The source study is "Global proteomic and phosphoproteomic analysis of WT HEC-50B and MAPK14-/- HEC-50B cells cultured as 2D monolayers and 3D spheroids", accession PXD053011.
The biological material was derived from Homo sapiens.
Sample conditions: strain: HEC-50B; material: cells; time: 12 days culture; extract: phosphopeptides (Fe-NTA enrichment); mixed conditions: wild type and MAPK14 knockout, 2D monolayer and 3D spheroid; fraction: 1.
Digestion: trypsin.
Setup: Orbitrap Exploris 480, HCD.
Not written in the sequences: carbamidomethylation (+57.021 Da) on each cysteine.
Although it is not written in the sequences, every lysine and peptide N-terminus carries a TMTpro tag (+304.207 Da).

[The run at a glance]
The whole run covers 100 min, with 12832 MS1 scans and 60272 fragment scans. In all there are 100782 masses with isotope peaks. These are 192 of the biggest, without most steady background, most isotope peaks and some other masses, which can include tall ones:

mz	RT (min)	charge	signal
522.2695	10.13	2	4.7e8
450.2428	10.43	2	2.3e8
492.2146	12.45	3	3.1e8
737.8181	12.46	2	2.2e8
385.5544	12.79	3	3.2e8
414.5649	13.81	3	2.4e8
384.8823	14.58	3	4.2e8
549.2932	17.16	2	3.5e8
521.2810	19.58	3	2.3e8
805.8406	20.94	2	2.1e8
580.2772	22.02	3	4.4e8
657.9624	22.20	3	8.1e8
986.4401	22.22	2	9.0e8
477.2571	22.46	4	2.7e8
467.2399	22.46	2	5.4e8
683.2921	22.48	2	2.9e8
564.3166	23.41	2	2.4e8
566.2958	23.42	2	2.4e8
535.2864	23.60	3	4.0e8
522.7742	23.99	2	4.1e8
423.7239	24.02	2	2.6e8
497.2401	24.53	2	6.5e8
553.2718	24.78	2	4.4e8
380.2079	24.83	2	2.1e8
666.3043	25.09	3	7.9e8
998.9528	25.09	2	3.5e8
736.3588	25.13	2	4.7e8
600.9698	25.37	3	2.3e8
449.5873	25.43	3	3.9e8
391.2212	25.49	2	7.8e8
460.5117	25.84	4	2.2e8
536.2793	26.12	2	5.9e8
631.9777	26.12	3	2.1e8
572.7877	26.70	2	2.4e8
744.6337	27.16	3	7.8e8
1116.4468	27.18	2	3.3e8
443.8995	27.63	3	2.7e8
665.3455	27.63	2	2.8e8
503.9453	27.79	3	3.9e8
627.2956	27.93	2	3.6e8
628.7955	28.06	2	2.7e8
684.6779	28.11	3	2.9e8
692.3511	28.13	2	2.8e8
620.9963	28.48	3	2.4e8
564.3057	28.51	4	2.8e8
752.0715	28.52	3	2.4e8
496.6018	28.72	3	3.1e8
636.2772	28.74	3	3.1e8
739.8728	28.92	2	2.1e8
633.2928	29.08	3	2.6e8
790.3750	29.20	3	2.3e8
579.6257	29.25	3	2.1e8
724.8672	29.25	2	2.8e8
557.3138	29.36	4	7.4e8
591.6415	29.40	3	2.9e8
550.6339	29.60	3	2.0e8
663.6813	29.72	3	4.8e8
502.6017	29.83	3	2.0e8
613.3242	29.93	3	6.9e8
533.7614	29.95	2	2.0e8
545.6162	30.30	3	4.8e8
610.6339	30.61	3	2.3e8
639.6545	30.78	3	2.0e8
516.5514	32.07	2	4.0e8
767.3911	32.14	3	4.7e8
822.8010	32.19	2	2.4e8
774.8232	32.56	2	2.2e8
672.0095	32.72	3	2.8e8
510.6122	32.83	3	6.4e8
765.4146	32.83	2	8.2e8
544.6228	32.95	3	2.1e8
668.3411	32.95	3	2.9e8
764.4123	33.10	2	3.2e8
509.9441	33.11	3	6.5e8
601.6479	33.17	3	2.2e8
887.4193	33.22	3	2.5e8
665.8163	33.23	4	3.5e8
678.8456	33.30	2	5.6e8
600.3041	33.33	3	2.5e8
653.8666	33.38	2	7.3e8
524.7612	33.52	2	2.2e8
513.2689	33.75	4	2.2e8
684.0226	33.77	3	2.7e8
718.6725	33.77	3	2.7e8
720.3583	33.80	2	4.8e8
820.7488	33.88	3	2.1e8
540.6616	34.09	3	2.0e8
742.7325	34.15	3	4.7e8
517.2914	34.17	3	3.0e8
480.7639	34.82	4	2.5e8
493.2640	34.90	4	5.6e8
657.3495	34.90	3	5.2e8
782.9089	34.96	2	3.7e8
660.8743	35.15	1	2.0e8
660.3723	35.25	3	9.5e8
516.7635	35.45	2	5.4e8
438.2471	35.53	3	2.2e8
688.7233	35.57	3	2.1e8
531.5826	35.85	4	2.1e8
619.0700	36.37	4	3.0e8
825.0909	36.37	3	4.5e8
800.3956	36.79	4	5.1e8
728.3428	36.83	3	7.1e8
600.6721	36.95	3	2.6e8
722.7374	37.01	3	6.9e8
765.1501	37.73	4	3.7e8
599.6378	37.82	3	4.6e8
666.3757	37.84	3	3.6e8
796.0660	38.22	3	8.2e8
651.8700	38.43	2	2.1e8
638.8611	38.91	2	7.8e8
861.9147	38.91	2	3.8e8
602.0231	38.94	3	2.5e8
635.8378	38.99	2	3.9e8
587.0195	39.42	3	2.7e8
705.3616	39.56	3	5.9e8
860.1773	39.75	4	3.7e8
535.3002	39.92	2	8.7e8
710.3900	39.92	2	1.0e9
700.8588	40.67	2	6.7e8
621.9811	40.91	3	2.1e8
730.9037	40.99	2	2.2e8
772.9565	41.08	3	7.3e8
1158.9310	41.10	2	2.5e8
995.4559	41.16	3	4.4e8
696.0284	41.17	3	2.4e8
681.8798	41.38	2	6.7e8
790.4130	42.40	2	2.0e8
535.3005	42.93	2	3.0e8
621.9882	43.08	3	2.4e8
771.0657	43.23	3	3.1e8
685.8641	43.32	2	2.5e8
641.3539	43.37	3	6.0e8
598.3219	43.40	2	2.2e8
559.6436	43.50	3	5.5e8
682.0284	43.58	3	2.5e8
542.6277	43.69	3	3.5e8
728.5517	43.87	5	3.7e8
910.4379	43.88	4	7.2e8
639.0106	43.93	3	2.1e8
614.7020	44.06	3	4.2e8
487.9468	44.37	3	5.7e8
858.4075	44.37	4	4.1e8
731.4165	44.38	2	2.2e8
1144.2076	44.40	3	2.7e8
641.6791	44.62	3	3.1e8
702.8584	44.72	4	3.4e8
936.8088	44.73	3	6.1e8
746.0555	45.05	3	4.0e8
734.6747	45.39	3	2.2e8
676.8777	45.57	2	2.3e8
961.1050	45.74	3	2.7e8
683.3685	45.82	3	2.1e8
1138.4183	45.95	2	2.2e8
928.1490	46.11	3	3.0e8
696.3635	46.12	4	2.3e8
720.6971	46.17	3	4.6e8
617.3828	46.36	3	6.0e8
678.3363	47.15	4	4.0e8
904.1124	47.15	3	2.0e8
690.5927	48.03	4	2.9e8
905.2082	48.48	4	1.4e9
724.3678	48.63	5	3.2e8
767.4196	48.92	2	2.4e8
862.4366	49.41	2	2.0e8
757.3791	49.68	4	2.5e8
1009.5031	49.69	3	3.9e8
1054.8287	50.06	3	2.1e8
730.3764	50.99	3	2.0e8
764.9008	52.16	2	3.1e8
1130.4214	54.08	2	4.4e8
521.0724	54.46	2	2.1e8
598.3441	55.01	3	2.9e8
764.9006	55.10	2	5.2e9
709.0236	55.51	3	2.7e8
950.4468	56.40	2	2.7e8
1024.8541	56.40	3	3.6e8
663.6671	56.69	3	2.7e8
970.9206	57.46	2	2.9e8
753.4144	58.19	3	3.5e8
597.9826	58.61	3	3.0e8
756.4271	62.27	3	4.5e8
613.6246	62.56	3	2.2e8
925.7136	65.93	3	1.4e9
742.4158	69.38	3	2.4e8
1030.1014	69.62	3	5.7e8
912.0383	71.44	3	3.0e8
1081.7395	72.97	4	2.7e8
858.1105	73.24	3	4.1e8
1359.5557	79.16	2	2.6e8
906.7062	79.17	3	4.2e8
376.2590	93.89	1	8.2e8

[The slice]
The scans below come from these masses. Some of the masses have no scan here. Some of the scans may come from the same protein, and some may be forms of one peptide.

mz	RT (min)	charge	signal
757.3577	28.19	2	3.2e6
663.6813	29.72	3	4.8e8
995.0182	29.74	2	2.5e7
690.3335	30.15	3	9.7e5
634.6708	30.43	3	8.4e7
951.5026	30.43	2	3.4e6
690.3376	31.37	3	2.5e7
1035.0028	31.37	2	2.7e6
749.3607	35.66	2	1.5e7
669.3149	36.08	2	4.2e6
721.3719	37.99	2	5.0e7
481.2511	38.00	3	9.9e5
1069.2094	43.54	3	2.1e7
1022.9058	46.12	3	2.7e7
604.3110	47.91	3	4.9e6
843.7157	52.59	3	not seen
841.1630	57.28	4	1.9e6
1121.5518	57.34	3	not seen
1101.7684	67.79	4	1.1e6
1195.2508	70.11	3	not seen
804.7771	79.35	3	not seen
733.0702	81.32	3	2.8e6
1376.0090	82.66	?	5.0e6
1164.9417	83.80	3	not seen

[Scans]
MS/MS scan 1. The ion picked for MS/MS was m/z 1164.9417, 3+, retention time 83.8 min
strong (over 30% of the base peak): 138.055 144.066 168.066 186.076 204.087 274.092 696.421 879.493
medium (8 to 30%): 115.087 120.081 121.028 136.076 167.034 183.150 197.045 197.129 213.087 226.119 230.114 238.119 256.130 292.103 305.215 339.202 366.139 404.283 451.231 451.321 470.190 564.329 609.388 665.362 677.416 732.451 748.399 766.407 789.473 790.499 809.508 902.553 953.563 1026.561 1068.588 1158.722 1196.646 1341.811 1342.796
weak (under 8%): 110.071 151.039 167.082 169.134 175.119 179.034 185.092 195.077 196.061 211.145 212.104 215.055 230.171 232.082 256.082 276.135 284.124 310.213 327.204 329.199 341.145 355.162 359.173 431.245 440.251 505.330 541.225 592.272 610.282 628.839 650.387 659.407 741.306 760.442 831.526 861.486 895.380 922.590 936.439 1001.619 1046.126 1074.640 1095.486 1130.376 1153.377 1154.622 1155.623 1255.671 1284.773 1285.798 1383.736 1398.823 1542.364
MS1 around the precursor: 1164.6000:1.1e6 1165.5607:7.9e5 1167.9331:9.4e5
Marked peaks: 451.321 y1 | 609.388 y3 | 696.421 y4 | 809.508 y5 | 922.590 y6 | 564.329 b3 | 677.416 b4 | 790.499 b5 | 953.563 b6 | 1068.588 b7 | 1196.646 b8 | 659.407 b4-H2O | 120.081 Imm-F | 136.076 Imm-Y | 305.215 intact tag
Proposed peptide: SATLLYDQPLQVFTGSSSS(ph)SDLISGTK via the M+2 peak
P(correct): 15%
Other candidates: SATLLYDQPLQVFTGSSSSS(ph)DLISGTK via the M+2 peak [15%]; SATLLYDQPLQVFTGSS(ph)SSSDLISGTK via the M+2 peak [15%]; SATLLYDQPLQVFTGSSS(ph)SSDLISGTK via the M+2 peak [15%]
Source protein: Erbin (ERBIN, Q96RT1), if the peptide is right

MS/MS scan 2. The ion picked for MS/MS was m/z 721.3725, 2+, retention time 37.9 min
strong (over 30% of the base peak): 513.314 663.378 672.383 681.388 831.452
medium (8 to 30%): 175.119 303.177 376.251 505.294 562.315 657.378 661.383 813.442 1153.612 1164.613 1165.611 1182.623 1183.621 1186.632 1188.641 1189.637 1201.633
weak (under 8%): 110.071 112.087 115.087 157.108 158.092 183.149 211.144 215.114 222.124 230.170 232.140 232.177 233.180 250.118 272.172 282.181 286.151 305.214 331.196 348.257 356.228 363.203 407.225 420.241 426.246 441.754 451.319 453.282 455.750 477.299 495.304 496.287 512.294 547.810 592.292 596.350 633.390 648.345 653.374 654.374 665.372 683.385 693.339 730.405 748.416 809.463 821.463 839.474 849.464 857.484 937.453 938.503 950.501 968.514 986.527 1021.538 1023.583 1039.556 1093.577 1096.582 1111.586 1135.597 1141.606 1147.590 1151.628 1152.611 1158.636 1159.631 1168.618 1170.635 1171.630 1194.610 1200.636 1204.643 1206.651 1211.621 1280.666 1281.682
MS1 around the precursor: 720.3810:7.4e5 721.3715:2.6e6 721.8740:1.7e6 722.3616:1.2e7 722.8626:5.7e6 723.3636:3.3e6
Marked peaks: 175.119 y1 | 232.140 y2 | 303.177 y3 | 513.314 y5 | 937.453 y9 | 376.251 b1 | 505.294 b2 | 562.315 b3 | 661.383 b4 | 748.416 b5 | 157.108 y1-H2O | 158.092 y1-NH3 | 215.114 y2-NH3 | 286.151 y3-NH3 | 496.287 y5-NH3 | 596.350 y6-H3PO4 | 683.385 y7-H3PO4 | 839.474 y9-H3PO4 | 420.241 y9-H3PO4++ | 968.514 y10-H3PO4 | 730.405 b5-H2O | 831.452 b6-H3PO4 | 348.257 a1 | 477.299 a2 | 633.390 a4 | 672.383 p-H3PO4++ | 183.149 internal PL-CO | 211.144 internal PL | 282.181 internal PLA | 112.087 Imm-R-NH3 | 305.214 intact tag
Proposed peptide: AEGVST(ph)PLAGR
P(correct): 99%
Source protein: Protein PML (PML, P29590)

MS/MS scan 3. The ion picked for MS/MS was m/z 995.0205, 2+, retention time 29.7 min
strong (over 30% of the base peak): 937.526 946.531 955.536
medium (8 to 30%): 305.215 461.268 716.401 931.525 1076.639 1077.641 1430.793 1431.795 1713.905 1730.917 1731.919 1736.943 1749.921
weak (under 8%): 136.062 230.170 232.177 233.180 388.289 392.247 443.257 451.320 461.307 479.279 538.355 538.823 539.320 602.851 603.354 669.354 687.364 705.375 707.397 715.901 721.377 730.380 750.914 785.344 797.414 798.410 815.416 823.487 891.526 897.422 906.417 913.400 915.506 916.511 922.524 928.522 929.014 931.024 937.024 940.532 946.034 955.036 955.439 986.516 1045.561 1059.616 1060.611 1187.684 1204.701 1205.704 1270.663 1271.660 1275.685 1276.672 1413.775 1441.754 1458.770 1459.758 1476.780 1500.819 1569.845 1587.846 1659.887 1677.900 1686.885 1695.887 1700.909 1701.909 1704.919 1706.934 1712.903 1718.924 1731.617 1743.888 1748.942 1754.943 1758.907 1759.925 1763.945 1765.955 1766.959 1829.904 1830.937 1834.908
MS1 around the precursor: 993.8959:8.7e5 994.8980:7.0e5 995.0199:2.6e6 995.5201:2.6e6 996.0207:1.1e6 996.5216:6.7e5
Marked peaks: 451.320 y1 | 538.355 y2 | 823.487 y5 | 1076.639 y7 | 538.823 y7++ | 1204.701 y8 | 602.851 y8++ | 1430.793 y10 | 715.901 y10++ | 392.247 b1 | 785.344 b4 | 913.400 b5 | 1059.616 y7-NH3 | 1413.775 y10-NH3 | 461.268 b2-H3PO4 | 687.364 b4-H3PO4 | 815.416 b5-H3PO4 | 946.034 p-H3PO4++ | 305.215 intact tag | 603.354 y8++ M+1 | 1060.611 y7-NH3 M+1 | 1077.641 y7 M+1
Proposed peptide: SS(ph)PEQPRPSTSK
P(correct): 90%
Source protein: Protein PML (PML, P29590)

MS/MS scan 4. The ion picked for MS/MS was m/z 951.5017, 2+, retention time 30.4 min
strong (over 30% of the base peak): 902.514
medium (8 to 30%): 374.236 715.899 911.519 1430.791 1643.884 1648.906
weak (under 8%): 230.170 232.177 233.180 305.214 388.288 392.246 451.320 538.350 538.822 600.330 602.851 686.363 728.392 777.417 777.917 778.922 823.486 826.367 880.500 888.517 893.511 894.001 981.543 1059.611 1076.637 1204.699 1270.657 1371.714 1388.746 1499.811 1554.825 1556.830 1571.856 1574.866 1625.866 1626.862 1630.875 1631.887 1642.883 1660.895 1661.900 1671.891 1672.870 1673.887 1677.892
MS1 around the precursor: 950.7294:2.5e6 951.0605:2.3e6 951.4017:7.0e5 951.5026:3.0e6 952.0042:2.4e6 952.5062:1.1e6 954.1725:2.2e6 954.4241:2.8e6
Compared with scan 3, this peptide measures about 87.04 Da lighter. Shared peaks include that scan's y2, y5, y7, y7++, y8, y8++, y10 and y10++. Shifted by that mass: scan 3's b5 to 826.367 (b4 here).
Marked peaks: 451.320 y1 | 538.350 y2 | 823.486 y5 | 1076.637 y7 | 538.822 y7++ | 1204.699 y8 | 602.851 y8++ | 1430.791 y10 | 715.899 y10++ | 826.367 b4 | 1059.611 y7-NH3 | 600.330 b3-H3PO4 | 728.392 b4-H3PO4 | 981.543 b6-H3PO4 | 902.514 p-H3PO4++ | 305.214 intact tag
Proposed peptide: S(ph)PEQPRPSTSK
P(correct): 99%
Source protein: Protein PML (PML, P29590)

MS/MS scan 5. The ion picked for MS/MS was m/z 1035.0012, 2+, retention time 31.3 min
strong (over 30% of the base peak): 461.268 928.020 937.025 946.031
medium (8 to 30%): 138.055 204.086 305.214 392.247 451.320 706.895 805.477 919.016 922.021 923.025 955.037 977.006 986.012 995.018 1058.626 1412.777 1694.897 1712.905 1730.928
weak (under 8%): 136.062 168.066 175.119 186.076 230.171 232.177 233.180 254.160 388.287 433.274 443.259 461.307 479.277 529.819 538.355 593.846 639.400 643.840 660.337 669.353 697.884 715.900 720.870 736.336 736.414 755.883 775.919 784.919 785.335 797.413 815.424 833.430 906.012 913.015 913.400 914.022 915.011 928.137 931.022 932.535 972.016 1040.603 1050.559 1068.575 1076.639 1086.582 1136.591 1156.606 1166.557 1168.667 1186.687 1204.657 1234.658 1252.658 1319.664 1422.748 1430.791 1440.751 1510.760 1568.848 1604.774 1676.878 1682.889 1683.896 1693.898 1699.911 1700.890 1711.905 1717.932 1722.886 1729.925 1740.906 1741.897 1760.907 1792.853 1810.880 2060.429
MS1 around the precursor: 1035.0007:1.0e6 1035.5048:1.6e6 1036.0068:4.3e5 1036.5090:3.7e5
Against scan 3, this peptide measures about 79.96 Da heavier. Shared peaks include scan 3's b1, b4, b5, y1 and y2. Moved by the same mass, divided by the ion's charge: scan 3's y7 to 1156.606, y10 to 1510.760, y10++ to 755.883.
Marked peaks: 451.320 y1 | 538.355 y2 | 639.400 y3 | 1156.606 y7 | 1510.760 y10 | 755.883 y10++ | 392.247 b1 | 785.335 b4 | 913.400 b5 | 1166.557 b7 | 805.477 y5-H3PO4 | 1058.626 y7-H3PO4 | 529.819 y7-H3PO4++ | 1186.687 y8-H3PO4 | 593.846 y8-H3PO4++ | 1412.777 y10-H3PO4 | 706.895 y10-H3PO4++ | 461.268 b2-H3PO4 | 815.424 b5-H3PO4 | 1068.575 b7-H3PO4 | 986.012 p-H3PO4++ | 305.214 intact tag
Proposed peptide: SS(ph)PEQPRPS(ph)TSK
P(correct): 90%
Other candidates: SS(ph)PEQPRPST(ph)SK [5%]
Source protein: Protein PML (PML, P29590)

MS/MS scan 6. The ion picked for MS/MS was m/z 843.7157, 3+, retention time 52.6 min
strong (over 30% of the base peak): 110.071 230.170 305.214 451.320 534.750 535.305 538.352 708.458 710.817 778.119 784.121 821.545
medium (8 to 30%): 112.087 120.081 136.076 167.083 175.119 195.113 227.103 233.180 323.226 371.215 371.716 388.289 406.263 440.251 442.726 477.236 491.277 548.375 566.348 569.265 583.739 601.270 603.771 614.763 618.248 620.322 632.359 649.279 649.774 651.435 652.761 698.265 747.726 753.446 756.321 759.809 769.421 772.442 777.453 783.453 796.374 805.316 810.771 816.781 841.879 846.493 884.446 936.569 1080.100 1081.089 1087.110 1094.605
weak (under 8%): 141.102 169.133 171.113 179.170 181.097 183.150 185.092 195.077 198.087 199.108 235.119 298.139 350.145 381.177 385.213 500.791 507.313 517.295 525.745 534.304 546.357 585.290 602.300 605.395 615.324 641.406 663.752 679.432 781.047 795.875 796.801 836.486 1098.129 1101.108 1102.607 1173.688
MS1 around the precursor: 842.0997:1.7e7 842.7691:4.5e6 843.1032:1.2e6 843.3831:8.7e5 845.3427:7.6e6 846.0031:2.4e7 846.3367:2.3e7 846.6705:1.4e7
Marked peaks: 451.320 y1 | 538.352 y2 | 651.435 y3 | 708.458 y4 | 821.545 y5 | 936.569 y6 | 406.263 b1 | 535.305 b2 | 632.359 b3 | 769.421 b4 | 385.213 b4++ | 884.446 b5 | 442.726 b5++ | 583.739 b7++ | 663.752 b8++ | 517.295 b2-H2O | 477.236 b6-H3PO4++ | 534.750 b7-H3PO4++ | 614.763 b8-H3PO4++ | 698.265 b9-H3PO4++ | 805.316 b11-H3PO4++ | 507.313 a2 | 171.113 internal LG | 199.108 internal EP-CO | 227.103 internal EP | 235.119 internal PH | 350.145 internal PHD | 110.071 Imm-H | 305.214 intact tag
Proposed peptide: TEPHDS(ph)DCS(ph)VDLGISK via the M+1 peak
P(correct): 99%
Source protein: Erbin (ERBIN, Q96RT1)

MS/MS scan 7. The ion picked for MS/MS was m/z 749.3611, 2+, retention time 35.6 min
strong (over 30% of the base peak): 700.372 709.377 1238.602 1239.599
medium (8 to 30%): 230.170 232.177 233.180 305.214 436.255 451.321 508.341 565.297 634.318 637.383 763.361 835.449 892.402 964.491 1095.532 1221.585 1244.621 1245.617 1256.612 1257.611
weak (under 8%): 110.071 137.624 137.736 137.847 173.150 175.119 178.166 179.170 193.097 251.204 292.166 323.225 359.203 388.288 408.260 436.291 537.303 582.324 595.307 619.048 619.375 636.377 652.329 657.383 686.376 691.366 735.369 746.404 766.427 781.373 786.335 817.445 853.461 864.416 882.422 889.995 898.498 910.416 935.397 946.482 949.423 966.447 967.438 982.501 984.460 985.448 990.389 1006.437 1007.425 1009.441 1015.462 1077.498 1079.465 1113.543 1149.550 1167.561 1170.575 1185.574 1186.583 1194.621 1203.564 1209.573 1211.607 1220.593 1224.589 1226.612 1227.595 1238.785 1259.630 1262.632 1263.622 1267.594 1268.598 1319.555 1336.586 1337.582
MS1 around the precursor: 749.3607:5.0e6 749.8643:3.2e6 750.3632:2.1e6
Marked peaks: 451.321 y1 | 508.341 y2 | 637.383 y3 | 766.427 y4 | 436.255 b1 | 565.297 b2 | 990.389 b5 | 619.375 y3-H2O | 835.449 y5-H3PO4 | 964.491 y6-H3PO4 | 634.318 b3-H3PO4 | 763.361 b4-H3PO4 | 892.402 b5-H3PO4 | 949.423 b6-H3PO4 | 408.260 a1 | 537.303 a2 | 700.372 p-H3PO4++ | 305.214 intact tag
Proposed peptide: MES(ph)EEGK
P(correct): 99%
Source protein: Protein PML (PML, P29590)

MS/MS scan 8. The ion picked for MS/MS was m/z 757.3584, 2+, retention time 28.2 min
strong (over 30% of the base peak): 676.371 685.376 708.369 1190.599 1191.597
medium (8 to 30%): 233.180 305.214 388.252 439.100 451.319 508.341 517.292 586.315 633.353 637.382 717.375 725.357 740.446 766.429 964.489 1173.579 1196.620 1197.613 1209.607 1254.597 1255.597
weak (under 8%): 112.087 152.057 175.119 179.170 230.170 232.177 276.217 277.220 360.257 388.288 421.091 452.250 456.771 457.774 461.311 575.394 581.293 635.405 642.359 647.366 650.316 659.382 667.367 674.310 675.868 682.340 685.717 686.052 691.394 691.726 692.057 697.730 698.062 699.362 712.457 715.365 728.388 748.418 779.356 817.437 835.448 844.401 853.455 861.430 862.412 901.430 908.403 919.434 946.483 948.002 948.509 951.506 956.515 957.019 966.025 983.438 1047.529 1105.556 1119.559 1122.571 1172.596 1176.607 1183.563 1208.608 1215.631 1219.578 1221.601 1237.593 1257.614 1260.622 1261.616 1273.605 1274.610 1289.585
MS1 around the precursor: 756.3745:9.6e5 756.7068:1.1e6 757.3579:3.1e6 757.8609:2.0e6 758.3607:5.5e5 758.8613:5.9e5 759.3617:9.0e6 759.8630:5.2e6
Relative to scan 7, the neutral mass is about 15.99 Da heavier. The peaks in common include scan 7's y1, y2, y3 and y4. Moved by the same mass: that scan's b1 to 452.250, b2 to 581.293.
Marked peaks: 451.319 y1 | 508.341 y2 | 637.382 y3 | 766.429 y4 | 452.250 b1 | 581.293 b2 | 748.418 y4-H2O | 835.448 y5-H3PO4 | 964.489 y6-H3PO4 | 517.292 b2-CH4SO | 650.316 b3-H3PO4 | 779.356 b4-H3PO4 | 908.403 b5-H3PO4 | 708.369 p-H3PO4++ | 725.357 p-CH4SO++ | 305.214 intact tag
Proposed peptide: M(ox)ES(ph)EEGK
P(correct): 99%
Source protein: Protein PML (PML, P29590)

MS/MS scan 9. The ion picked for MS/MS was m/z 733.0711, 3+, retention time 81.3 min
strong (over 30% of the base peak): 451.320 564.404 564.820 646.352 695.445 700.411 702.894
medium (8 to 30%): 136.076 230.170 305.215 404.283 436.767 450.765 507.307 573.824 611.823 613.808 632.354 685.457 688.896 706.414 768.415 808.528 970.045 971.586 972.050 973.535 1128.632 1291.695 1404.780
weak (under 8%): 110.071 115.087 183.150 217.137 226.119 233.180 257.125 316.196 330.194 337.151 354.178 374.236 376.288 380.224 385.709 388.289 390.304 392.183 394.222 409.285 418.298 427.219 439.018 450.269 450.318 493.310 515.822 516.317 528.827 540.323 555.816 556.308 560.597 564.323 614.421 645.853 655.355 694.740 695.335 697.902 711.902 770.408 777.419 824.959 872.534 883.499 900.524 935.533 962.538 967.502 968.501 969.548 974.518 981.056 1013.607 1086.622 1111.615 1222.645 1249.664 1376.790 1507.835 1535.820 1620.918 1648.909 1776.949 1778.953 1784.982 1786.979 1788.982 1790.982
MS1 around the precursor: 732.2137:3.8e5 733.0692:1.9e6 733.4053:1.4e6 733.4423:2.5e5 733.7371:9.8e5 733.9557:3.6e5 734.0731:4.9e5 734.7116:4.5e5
Marked peaks: 451.320 y1 | 564.404 y2 | 695.445 y3 | 808.528 y4 | 971.586 y5 | 1086.622 y6 | 613.808 b7++ | 695.335 b8++ | 330.194 b3-H3PO4++ | 394.222 b4-H3PO4++ | 900.524 b5-H3PO4 | 450.765 b5-H3PO4++ | 1013.607 b6-H3PO4 | 507.307 b6-H3PO4++ | 1128.632 b7-H3PO4 | 564.820 b7-H3PO4++ | 1291.695 b8-H3PO4 | 646.352 b8-H3PO4++ | 1404.780 b9-H3PO4 | 702.894 b9-H3PO4++ | 1535.820 b10-H3PO4 | 768.415 b10-H3PO4++ | 1648.909 b11-H3PO4 | 824.959 b11-H3PO4++ | 700.411 p-H3PO4+++ | 392.183 internal IDY | 136.076 Imm-Y | 305.215 intact tag
Proposed peptide: S(ph)REQLIDYLMLK
P(correct): 99%
Source protein: Erbin (ERBIN, Q96RT1)

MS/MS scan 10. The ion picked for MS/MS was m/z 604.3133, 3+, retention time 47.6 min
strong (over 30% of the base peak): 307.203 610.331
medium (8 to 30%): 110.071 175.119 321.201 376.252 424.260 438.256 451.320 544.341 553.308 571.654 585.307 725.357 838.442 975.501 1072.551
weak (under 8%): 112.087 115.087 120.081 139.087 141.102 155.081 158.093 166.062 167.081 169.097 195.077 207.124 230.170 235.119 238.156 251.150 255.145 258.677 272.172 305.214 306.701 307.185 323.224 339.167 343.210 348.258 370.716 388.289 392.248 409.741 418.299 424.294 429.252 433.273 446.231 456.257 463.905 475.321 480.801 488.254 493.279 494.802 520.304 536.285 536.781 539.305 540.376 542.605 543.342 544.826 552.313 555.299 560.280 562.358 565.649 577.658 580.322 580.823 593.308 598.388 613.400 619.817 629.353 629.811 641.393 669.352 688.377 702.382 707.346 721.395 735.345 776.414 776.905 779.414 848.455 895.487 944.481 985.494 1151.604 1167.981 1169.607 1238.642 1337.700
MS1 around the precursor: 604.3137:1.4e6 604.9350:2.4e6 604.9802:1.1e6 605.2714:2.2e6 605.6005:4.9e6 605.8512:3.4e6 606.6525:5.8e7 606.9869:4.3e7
Marked peaks: 175.119 y1 | 272.172 y2 | 456.257 y4 | 553.308 y5 | 610.331 y6 | 725.357 y7 | 838.442 y8 | 975.501 y9 | 488.254 y9++ | 1072.551 y10 | 536.781 y10++ | 1169.607 y11 | 585.307 y11++ | 376.252 b1 | 475.321 b2 | 629.811 b9++ | 158.093 y1-NH3 | 255.145 y2-NH3 | 536.285 y5-NH3 | 593.308 y6-NH3 | 707.346 y7-H2O | 1151.604 y11-H2O | 619.817 y12-H3PO4++ | 1337.700 y13-H3PO4 | 669.352 y13-H3PO4++ | 544.341 b3-H3PO4 | 641.393 b4-H3PO4 | 438.256 b6-H3PO4++ | 494.802 b7-H3PO4++ | 552.313 b8-H3PO4++ | 580.823 b9-H3PO4++ | 629.353 b10-H3PO4++ | 721.395 b12-H3PO4++ | 348.258 a1 | 571.654 p-H3PO4+++ | 155.081 internal GP | 207.124 internal PH-CO | 235.119 internal PH | 251.150 internal HL | 339.167 internal GPPS | 560.280 internal PPHLD | 110.071 Imm-H | 112.087 Imm-R-NH3 | 305.214 intact tag
Proposed peptide: AVS(ph)PPHLDGPPSPR
P(correct): 99%
Source protein: Protein PML (PML, P29590)

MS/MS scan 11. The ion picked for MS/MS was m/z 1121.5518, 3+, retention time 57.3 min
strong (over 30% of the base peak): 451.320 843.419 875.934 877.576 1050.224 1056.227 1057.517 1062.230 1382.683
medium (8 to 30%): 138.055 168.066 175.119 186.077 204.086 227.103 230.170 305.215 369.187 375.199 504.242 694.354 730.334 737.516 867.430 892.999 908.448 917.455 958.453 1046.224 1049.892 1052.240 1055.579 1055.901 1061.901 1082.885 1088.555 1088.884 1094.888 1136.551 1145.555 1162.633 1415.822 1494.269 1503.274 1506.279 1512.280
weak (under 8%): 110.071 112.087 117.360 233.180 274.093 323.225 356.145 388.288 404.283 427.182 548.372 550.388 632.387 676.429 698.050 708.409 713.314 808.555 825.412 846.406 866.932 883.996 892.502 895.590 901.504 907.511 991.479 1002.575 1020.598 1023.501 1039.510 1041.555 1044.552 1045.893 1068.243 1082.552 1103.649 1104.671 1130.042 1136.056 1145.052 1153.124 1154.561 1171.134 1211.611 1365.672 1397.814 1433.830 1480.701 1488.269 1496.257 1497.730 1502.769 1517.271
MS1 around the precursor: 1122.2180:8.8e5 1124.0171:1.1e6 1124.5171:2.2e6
Marked peaks: 175.119 y1 | 375.199 y3 | 504.242 y4 | 730.334 y6 | 843.419 y7 | 958.453 y8 | 1057.517 y9 | 1382.683 y12 | 875.934 y15++ | 737.516 b1 | 808.555 b2 | 713.314 y6-NH3 | 825.412 y7-H2O | 1039.510 y9-H2O | 866.932 y15-H2O++ | 867.430 y15-NH3++ | 917.455 y16-H3PO4++ | 1145.052 y21-H3PO4++ | 877.576 b3-H3PO4 | 1055.579 b4-NH3 | 846.406 b10-NH3++ | 1088.555 p-H3PO4+++ | 356.145 internal PEE | 369.187 internal PRD | 427.182 internal PEEA | 694.354 internal PRDPID | 112.087 Imm-R-NH3 | 305.215 intact tag | 1088.884 p-H3PO4+++ M+1 | 1145.555 y21-H3PO4++ M+1
Proposed peptide: KAS(ph)PEAAST(ph)PRDPIDVDLPEEAER via the M+1 peak
P(correct): 70%
Other candidates: KASPEAAS(ph)T(ph)PRDPIDVDLPEEAER via the M+1 peak [25%]
Source protein: Protein PML (PML, P29590)

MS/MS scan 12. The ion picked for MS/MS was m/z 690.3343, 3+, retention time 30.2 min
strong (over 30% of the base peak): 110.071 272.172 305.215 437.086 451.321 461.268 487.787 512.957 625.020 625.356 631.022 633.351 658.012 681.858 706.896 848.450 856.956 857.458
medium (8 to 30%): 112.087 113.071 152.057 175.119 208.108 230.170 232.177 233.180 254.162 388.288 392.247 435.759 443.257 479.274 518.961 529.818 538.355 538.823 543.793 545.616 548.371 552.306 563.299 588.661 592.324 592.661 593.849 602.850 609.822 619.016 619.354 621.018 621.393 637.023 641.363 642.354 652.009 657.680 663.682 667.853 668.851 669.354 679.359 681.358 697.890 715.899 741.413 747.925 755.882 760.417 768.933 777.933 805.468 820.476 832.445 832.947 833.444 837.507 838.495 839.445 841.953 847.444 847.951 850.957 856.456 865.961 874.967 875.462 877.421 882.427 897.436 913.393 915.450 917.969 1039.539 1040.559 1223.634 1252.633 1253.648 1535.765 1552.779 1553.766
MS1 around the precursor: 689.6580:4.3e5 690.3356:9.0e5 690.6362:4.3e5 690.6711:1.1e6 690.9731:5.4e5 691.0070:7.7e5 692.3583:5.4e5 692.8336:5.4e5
The same neutral mass as scan 5, in a different charge state. A modification may sit on another residue here, which would move the fragments between the two sites. Recurring here: that scan's b1, b5, y1, y2 and y10++.
Marked peaks: 451.321 y1 | 538.355 y2 | 755.882 y10++ | 392.247 b1 | 913.393 b5 | 621.393 y3-H3PO4 | 805.468 y5-H3PO4 | 529.818 y7-H3PO4++ | 593.849 y8-H3PO4++ | 706.896 y10-H3PO4++ | 461.268 b2-H3PO4 | 657.680 p-H3PO4+++ | 112.087 Imm-R-NH3 | 305.215 intact tag
Proposed peptide: SS(ph)PEQPRPST(ph)SK
P(correct): 50%
Other candidates: SS(ph)PEQPRPS(ph)TSK [30%]; SS(ph)PEQPRPSTS(ph)K [5%]
Source protein: Protein PML (PML, P29590)

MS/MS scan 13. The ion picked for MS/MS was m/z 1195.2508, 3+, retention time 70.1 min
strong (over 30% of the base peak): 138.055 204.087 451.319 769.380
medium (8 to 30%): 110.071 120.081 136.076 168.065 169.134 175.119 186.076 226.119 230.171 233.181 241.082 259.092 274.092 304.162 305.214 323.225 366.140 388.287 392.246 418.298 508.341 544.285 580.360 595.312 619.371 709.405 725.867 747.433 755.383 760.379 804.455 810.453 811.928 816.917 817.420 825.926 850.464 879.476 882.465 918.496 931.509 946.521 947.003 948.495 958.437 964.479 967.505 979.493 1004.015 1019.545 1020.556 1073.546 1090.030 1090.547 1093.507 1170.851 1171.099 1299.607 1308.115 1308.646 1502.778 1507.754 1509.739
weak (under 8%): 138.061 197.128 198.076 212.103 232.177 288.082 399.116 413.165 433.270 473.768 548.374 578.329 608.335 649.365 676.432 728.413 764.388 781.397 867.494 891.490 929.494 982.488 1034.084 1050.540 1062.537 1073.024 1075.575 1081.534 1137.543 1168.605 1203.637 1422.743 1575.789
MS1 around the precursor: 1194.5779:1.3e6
Marked peaks: 451.319 y1 | 580.360 y2 | 709.405 y3 | 810.453 y4 | 418.298 b1 | 946.521 b5 | 473.768 b5++ | 1075.575 b6 | 595.312 b7++ | 725.867 b9++ | 769.380 b10++ | 825.926 b11++ | 882.465 b12++ | 1004.015 b14++ | 1090.030 b16++ | 879.476 y5-H2O | 958.437 y14-NH3++ | 929.494 b5-NH3 | 816.917 b11-H2O++ | 817.420 b11-NH3++ | 1081.534 b16-NH3++ | 288.082 internal N(deam)GD | 120.081 Imm-F | 305.214 intact tag
Proposed peptide: IRQEDENFNSLLQN(deam)GDILNS(ph)STEEK via the M+1 peak
P(correct): 80%
Other candidates: IRQEDENFNSLLQ(deam)NGDILNS(ph)STEEK via the M+1 peak [5%]
Source protein: Erbin (ERBIN, Q96RT1)

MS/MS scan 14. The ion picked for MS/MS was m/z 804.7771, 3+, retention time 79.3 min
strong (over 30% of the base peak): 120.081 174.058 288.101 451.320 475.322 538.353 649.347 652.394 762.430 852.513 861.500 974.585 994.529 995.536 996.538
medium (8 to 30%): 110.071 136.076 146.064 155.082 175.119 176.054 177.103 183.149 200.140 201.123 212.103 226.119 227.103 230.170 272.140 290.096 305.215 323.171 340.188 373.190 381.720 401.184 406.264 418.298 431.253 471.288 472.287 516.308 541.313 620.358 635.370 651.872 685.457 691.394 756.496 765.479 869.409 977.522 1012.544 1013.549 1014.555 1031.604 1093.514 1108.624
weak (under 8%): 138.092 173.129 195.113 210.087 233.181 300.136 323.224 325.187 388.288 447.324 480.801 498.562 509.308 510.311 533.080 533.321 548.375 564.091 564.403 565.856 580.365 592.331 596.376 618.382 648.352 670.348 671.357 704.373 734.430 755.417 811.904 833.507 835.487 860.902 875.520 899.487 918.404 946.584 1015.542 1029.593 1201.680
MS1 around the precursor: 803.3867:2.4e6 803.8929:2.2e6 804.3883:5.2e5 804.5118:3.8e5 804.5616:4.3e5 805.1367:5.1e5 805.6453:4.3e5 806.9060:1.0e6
Marked peaks: 451.320 y1 | 538.353 y2 | 652.394 y3 | 765.479 y4 | 852.513 y5 | 406.264 b1 | 649.347 b3 | 762.430 b4 | 861.500 b5 | 974.585 b6 | 1031.604 b7 | 635.370 y3-NH3 | 835.487 y5-NH3 | 994.529 y15-H2O++ | 516.308 b2-H2O | 1201.680 b9-H3PO4 | 833.507 a5 | 946.584 a6 | 120.081 Imm-F | 305.215 intact tag
Proposed peptide: TQDIVLGTS(ph)FLSINSK via the M+1 peak
P(correct): 70%
Other candidates: TQDIVLGT(ph)SFLSINSK via the M+1 peak [30%]
Source protein: Erbin (ERBIN, Q96RT1)

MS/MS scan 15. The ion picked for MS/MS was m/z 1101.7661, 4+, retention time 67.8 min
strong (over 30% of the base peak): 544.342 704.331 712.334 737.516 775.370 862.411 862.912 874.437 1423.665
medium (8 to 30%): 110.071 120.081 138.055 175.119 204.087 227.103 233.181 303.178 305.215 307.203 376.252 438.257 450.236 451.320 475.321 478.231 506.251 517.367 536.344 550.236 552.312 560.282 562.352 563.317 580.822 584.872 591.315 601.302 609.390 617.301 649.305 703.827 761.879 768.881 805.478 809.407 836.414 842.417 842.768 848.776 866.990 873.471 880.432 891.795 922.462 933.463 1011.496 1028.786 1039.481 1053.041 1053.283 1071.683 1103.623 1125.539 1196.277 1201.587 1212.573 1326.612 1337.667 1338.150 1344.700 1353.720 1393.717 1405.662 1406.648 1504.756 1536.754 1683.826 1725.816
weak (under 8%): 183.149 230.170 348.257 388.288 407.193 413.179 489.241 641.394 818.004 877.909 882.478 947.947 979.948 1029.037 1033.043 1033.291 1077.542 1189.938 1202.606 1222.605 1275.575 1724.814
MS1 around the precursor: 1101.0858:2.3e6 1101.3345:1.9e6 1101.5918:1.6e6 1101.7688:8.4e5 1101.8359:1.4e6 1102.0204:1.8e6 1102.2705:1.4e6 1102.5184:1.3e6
Against scan 10, the neutral mass is about 2593.12 Da heavier. Recurring here: that scan's b1, b2 and y1.
Marked peaks: 175.119 y1 | 303.178 y3 | 489.241 y5 | 560.282 y6 | 617.301 y7 | 704.331 y8 | 775.370 y9 | 874.437 y10 | 1011.496 y11 | 506.251 y11++ | 1125.539 y12 | 1212.573 y13 | 1326.612 y14 | 1423.665 y15 | 712.334 y15++ | 1536.754 y16 | 768.881 y16++ | 1683.826 y17 | 842.417 y17++ | 376.252 b1 | 475.321 b2 | 836.414 b5 | 1201.587 b8 | 601.302 b8++ | 1405.662 y15-H2O | 1406.648 y15-NH3 | 703.827 y15-NH3++ | 947.947 y19-NH3++ | 544.342 b3-H3PO4 | 641.394 b4-H3PO4 | 438.257 b6-H3PO4++ | 1103.623 b8-H3PO4 | 552.312 b8-H3PO4++ | 580.822 b9-H3PO4++ | 1337.667 b10-H2O | 348.257 a1 | 413.179 internal PNSN | 550.236 internal PNSNH | 649.305 internal PNSNHV | 110.071 Imm-H | 120.081 Imm-F | 305.215 intact tag
Proposed peptide: AVS(ph)PPHLDGPPS(ph)PRS(ph)PVIGSEVFLPNSNHVASGAGEAGR
P(correct): 55%
Other candidates: AVS(ph)PPHLDGPPSPRS(ph)PVIGS(ph)EVFLPNSNHVASGAGEAGR [15%]; AVS(ph)PPHLDGPPS(ph)PRSPVIGS(ph)EVFLPNSNHVASGAGEAGR [15%]
Source protein: a variant or close relative of Protein PML (PML, P29590)

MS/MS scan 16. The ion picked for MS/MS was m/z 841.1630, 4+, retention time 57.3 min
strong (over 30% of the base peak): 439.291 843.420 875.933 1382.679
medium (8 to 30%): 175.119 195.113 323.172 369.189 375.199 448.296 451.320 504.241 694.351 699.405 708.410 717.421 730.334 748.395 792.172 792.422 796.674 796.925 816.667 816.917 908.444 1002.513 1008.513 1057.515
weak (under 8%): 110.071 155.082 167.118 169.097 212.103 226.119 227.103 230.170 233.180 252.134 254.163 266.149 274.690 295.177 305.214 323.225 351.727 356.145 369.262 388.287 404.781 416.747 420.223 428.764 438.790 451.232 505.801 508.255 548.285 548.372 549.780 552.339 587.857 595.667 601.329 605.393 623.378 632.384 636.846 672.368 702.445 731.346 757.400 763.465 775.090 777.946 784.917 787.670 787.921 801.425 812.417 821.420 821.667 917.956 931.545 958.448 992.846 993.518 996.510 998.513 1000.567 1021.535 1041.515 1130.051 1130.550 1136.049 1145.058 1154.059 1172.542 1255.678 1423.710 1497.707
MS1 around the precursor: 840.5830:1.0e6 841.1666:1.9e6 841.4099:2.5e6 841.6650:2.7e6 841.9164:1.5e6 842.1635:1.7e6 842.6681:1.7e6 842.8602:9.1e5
Marked peaks: 175.119 y1 | 375.199 y3 | 504.241 y4 | 730.334 y6 | 843.420 y7 | 958.448 y8 | 1057.515 y9 | 1172.542 y10 | 1382.679 y12 | 1497.707 y13 | 875.933 y15++ | 369.262 b1++ | 404.781 b2++ | 601.329 b5++ | 636.846 b6++ | 672.368 b7++ | 1145.058 y21-H3PO4++ | 439.291 b3-H3PO4++ | 552.339 b5-H3PO4++ | 587.857 b6-H3PO4++ | 623.378 b7-H3PO4++ | 757.400 b9-H3PO4++ | 816.667 p-H3PO4++++ | 227.103 internal PE | 254.163 internal PR | 356.145 internal PEE | 369.189 internal PRD | 694.351 internal PRDPID | 305.214 intact tag | 816.917 p-H3PO4++++ M+1
Proposed peptide: KAS(ph)PEAAST(ph)PRDPIDVDLPEEAER
P(correct): 90%
Other candidates: KAS(ph)PEAAS(ph)TPRDPIDVDLPEEAER [5%]
Source protein: Protein PML (PML, P29590)

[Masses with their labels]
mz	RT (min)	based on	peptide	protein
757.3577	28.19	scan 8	M(ox)ES(ph)EEGK	PML
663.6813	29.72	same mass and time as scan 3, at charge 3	SS(ph)PEQPRPSTSK	PML
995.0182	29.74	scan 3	SS(ph)PEQPRPSTSK	PML
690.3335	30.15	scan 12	SS(ph)PEQPRPST(ph)SK (site uncertain)	PML
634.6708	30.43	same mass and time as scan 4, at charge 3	S(ph)PEQPRPSTSK	PML
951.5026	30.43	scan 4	S(ph)PEQPRPSTSK	PML
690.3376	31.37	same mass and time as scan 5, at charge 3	SS(ph)PEQPRPS(ph)TSK (site uncertain)	PML
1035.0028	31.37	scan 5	SS(ph)PEQPRPS(ph)TSK (site uncertain)	PML
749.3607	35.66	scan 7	MES(ph)EEGK	PML
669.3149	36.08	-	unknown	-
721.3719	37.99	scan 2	AEGVST(ph)PLAGR	PML
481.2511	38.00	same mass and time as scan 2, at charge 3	AEGVST(ph)PLAGR	PML
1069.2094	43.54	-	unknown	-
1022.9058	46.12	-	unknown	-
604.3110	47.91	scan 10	AVS(ph)PPHLDGPPSPR	PML
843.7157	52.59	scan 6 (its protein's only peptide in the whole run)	TEPHDS(ph)DCS(ph)VDLGISK via the M+1 peak	ERBIN (rests on one peptide)
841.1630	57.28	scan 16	KAS(ph)PEAAST(ph)PRDPIDVDLPEEAER (site uncertain)	PML
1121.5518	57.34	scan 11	KAS(ph)PEAAST(ph)PRDPIDVDLPEEAER via the M+1 peak (site uncertain)	PML
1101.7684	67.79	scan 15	AVS(ph)PPHLDGPPS(ph)PRS(ph)PVIGSEVFLPNSNHVASGAGEAGR (site uncertain)	a variant or close relative of PML
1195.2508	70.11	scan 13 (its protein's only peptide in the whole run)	IRQEDENFNSLLQN(deam)GDILNS(ph)STEEK via the M+1 peak (uncertain)	ERBIN (rests on one peptide)
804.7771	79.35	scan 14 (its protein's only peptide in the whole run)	TQDIVLGTS(ph)FLSINSK via the M+1 peak (site uncertain)	ERBIN (rests on one peptide)
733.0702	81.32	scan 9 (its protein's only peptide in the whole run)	S(ph)REQLIDYLMLK	ERBIN (rests on one peptide)
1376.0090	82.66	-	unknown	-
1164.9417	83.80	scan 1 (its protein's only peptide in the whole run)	SATLLYDQPLQVFTGSSSS(ph)SDLISGTK via the M+2 peak (only a guess)	ERBIN, if the peptide is right (rests on one peptide)

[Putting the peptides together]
- Scans 2, 3, 4, 5, 7, 8, 10, 11, 12, 15 and 16: 7 peptides of Protein PML (PML, P29590) or of its close relatives.
- Scans 6, 9, 13 and 14: 4 peptides of Erbin (ERBIN, Q96RT1). These scans cover residues 695-719, 786-801, 836-851 and 1286-1297 of its 1412 residues. Scan 1 may belong here too.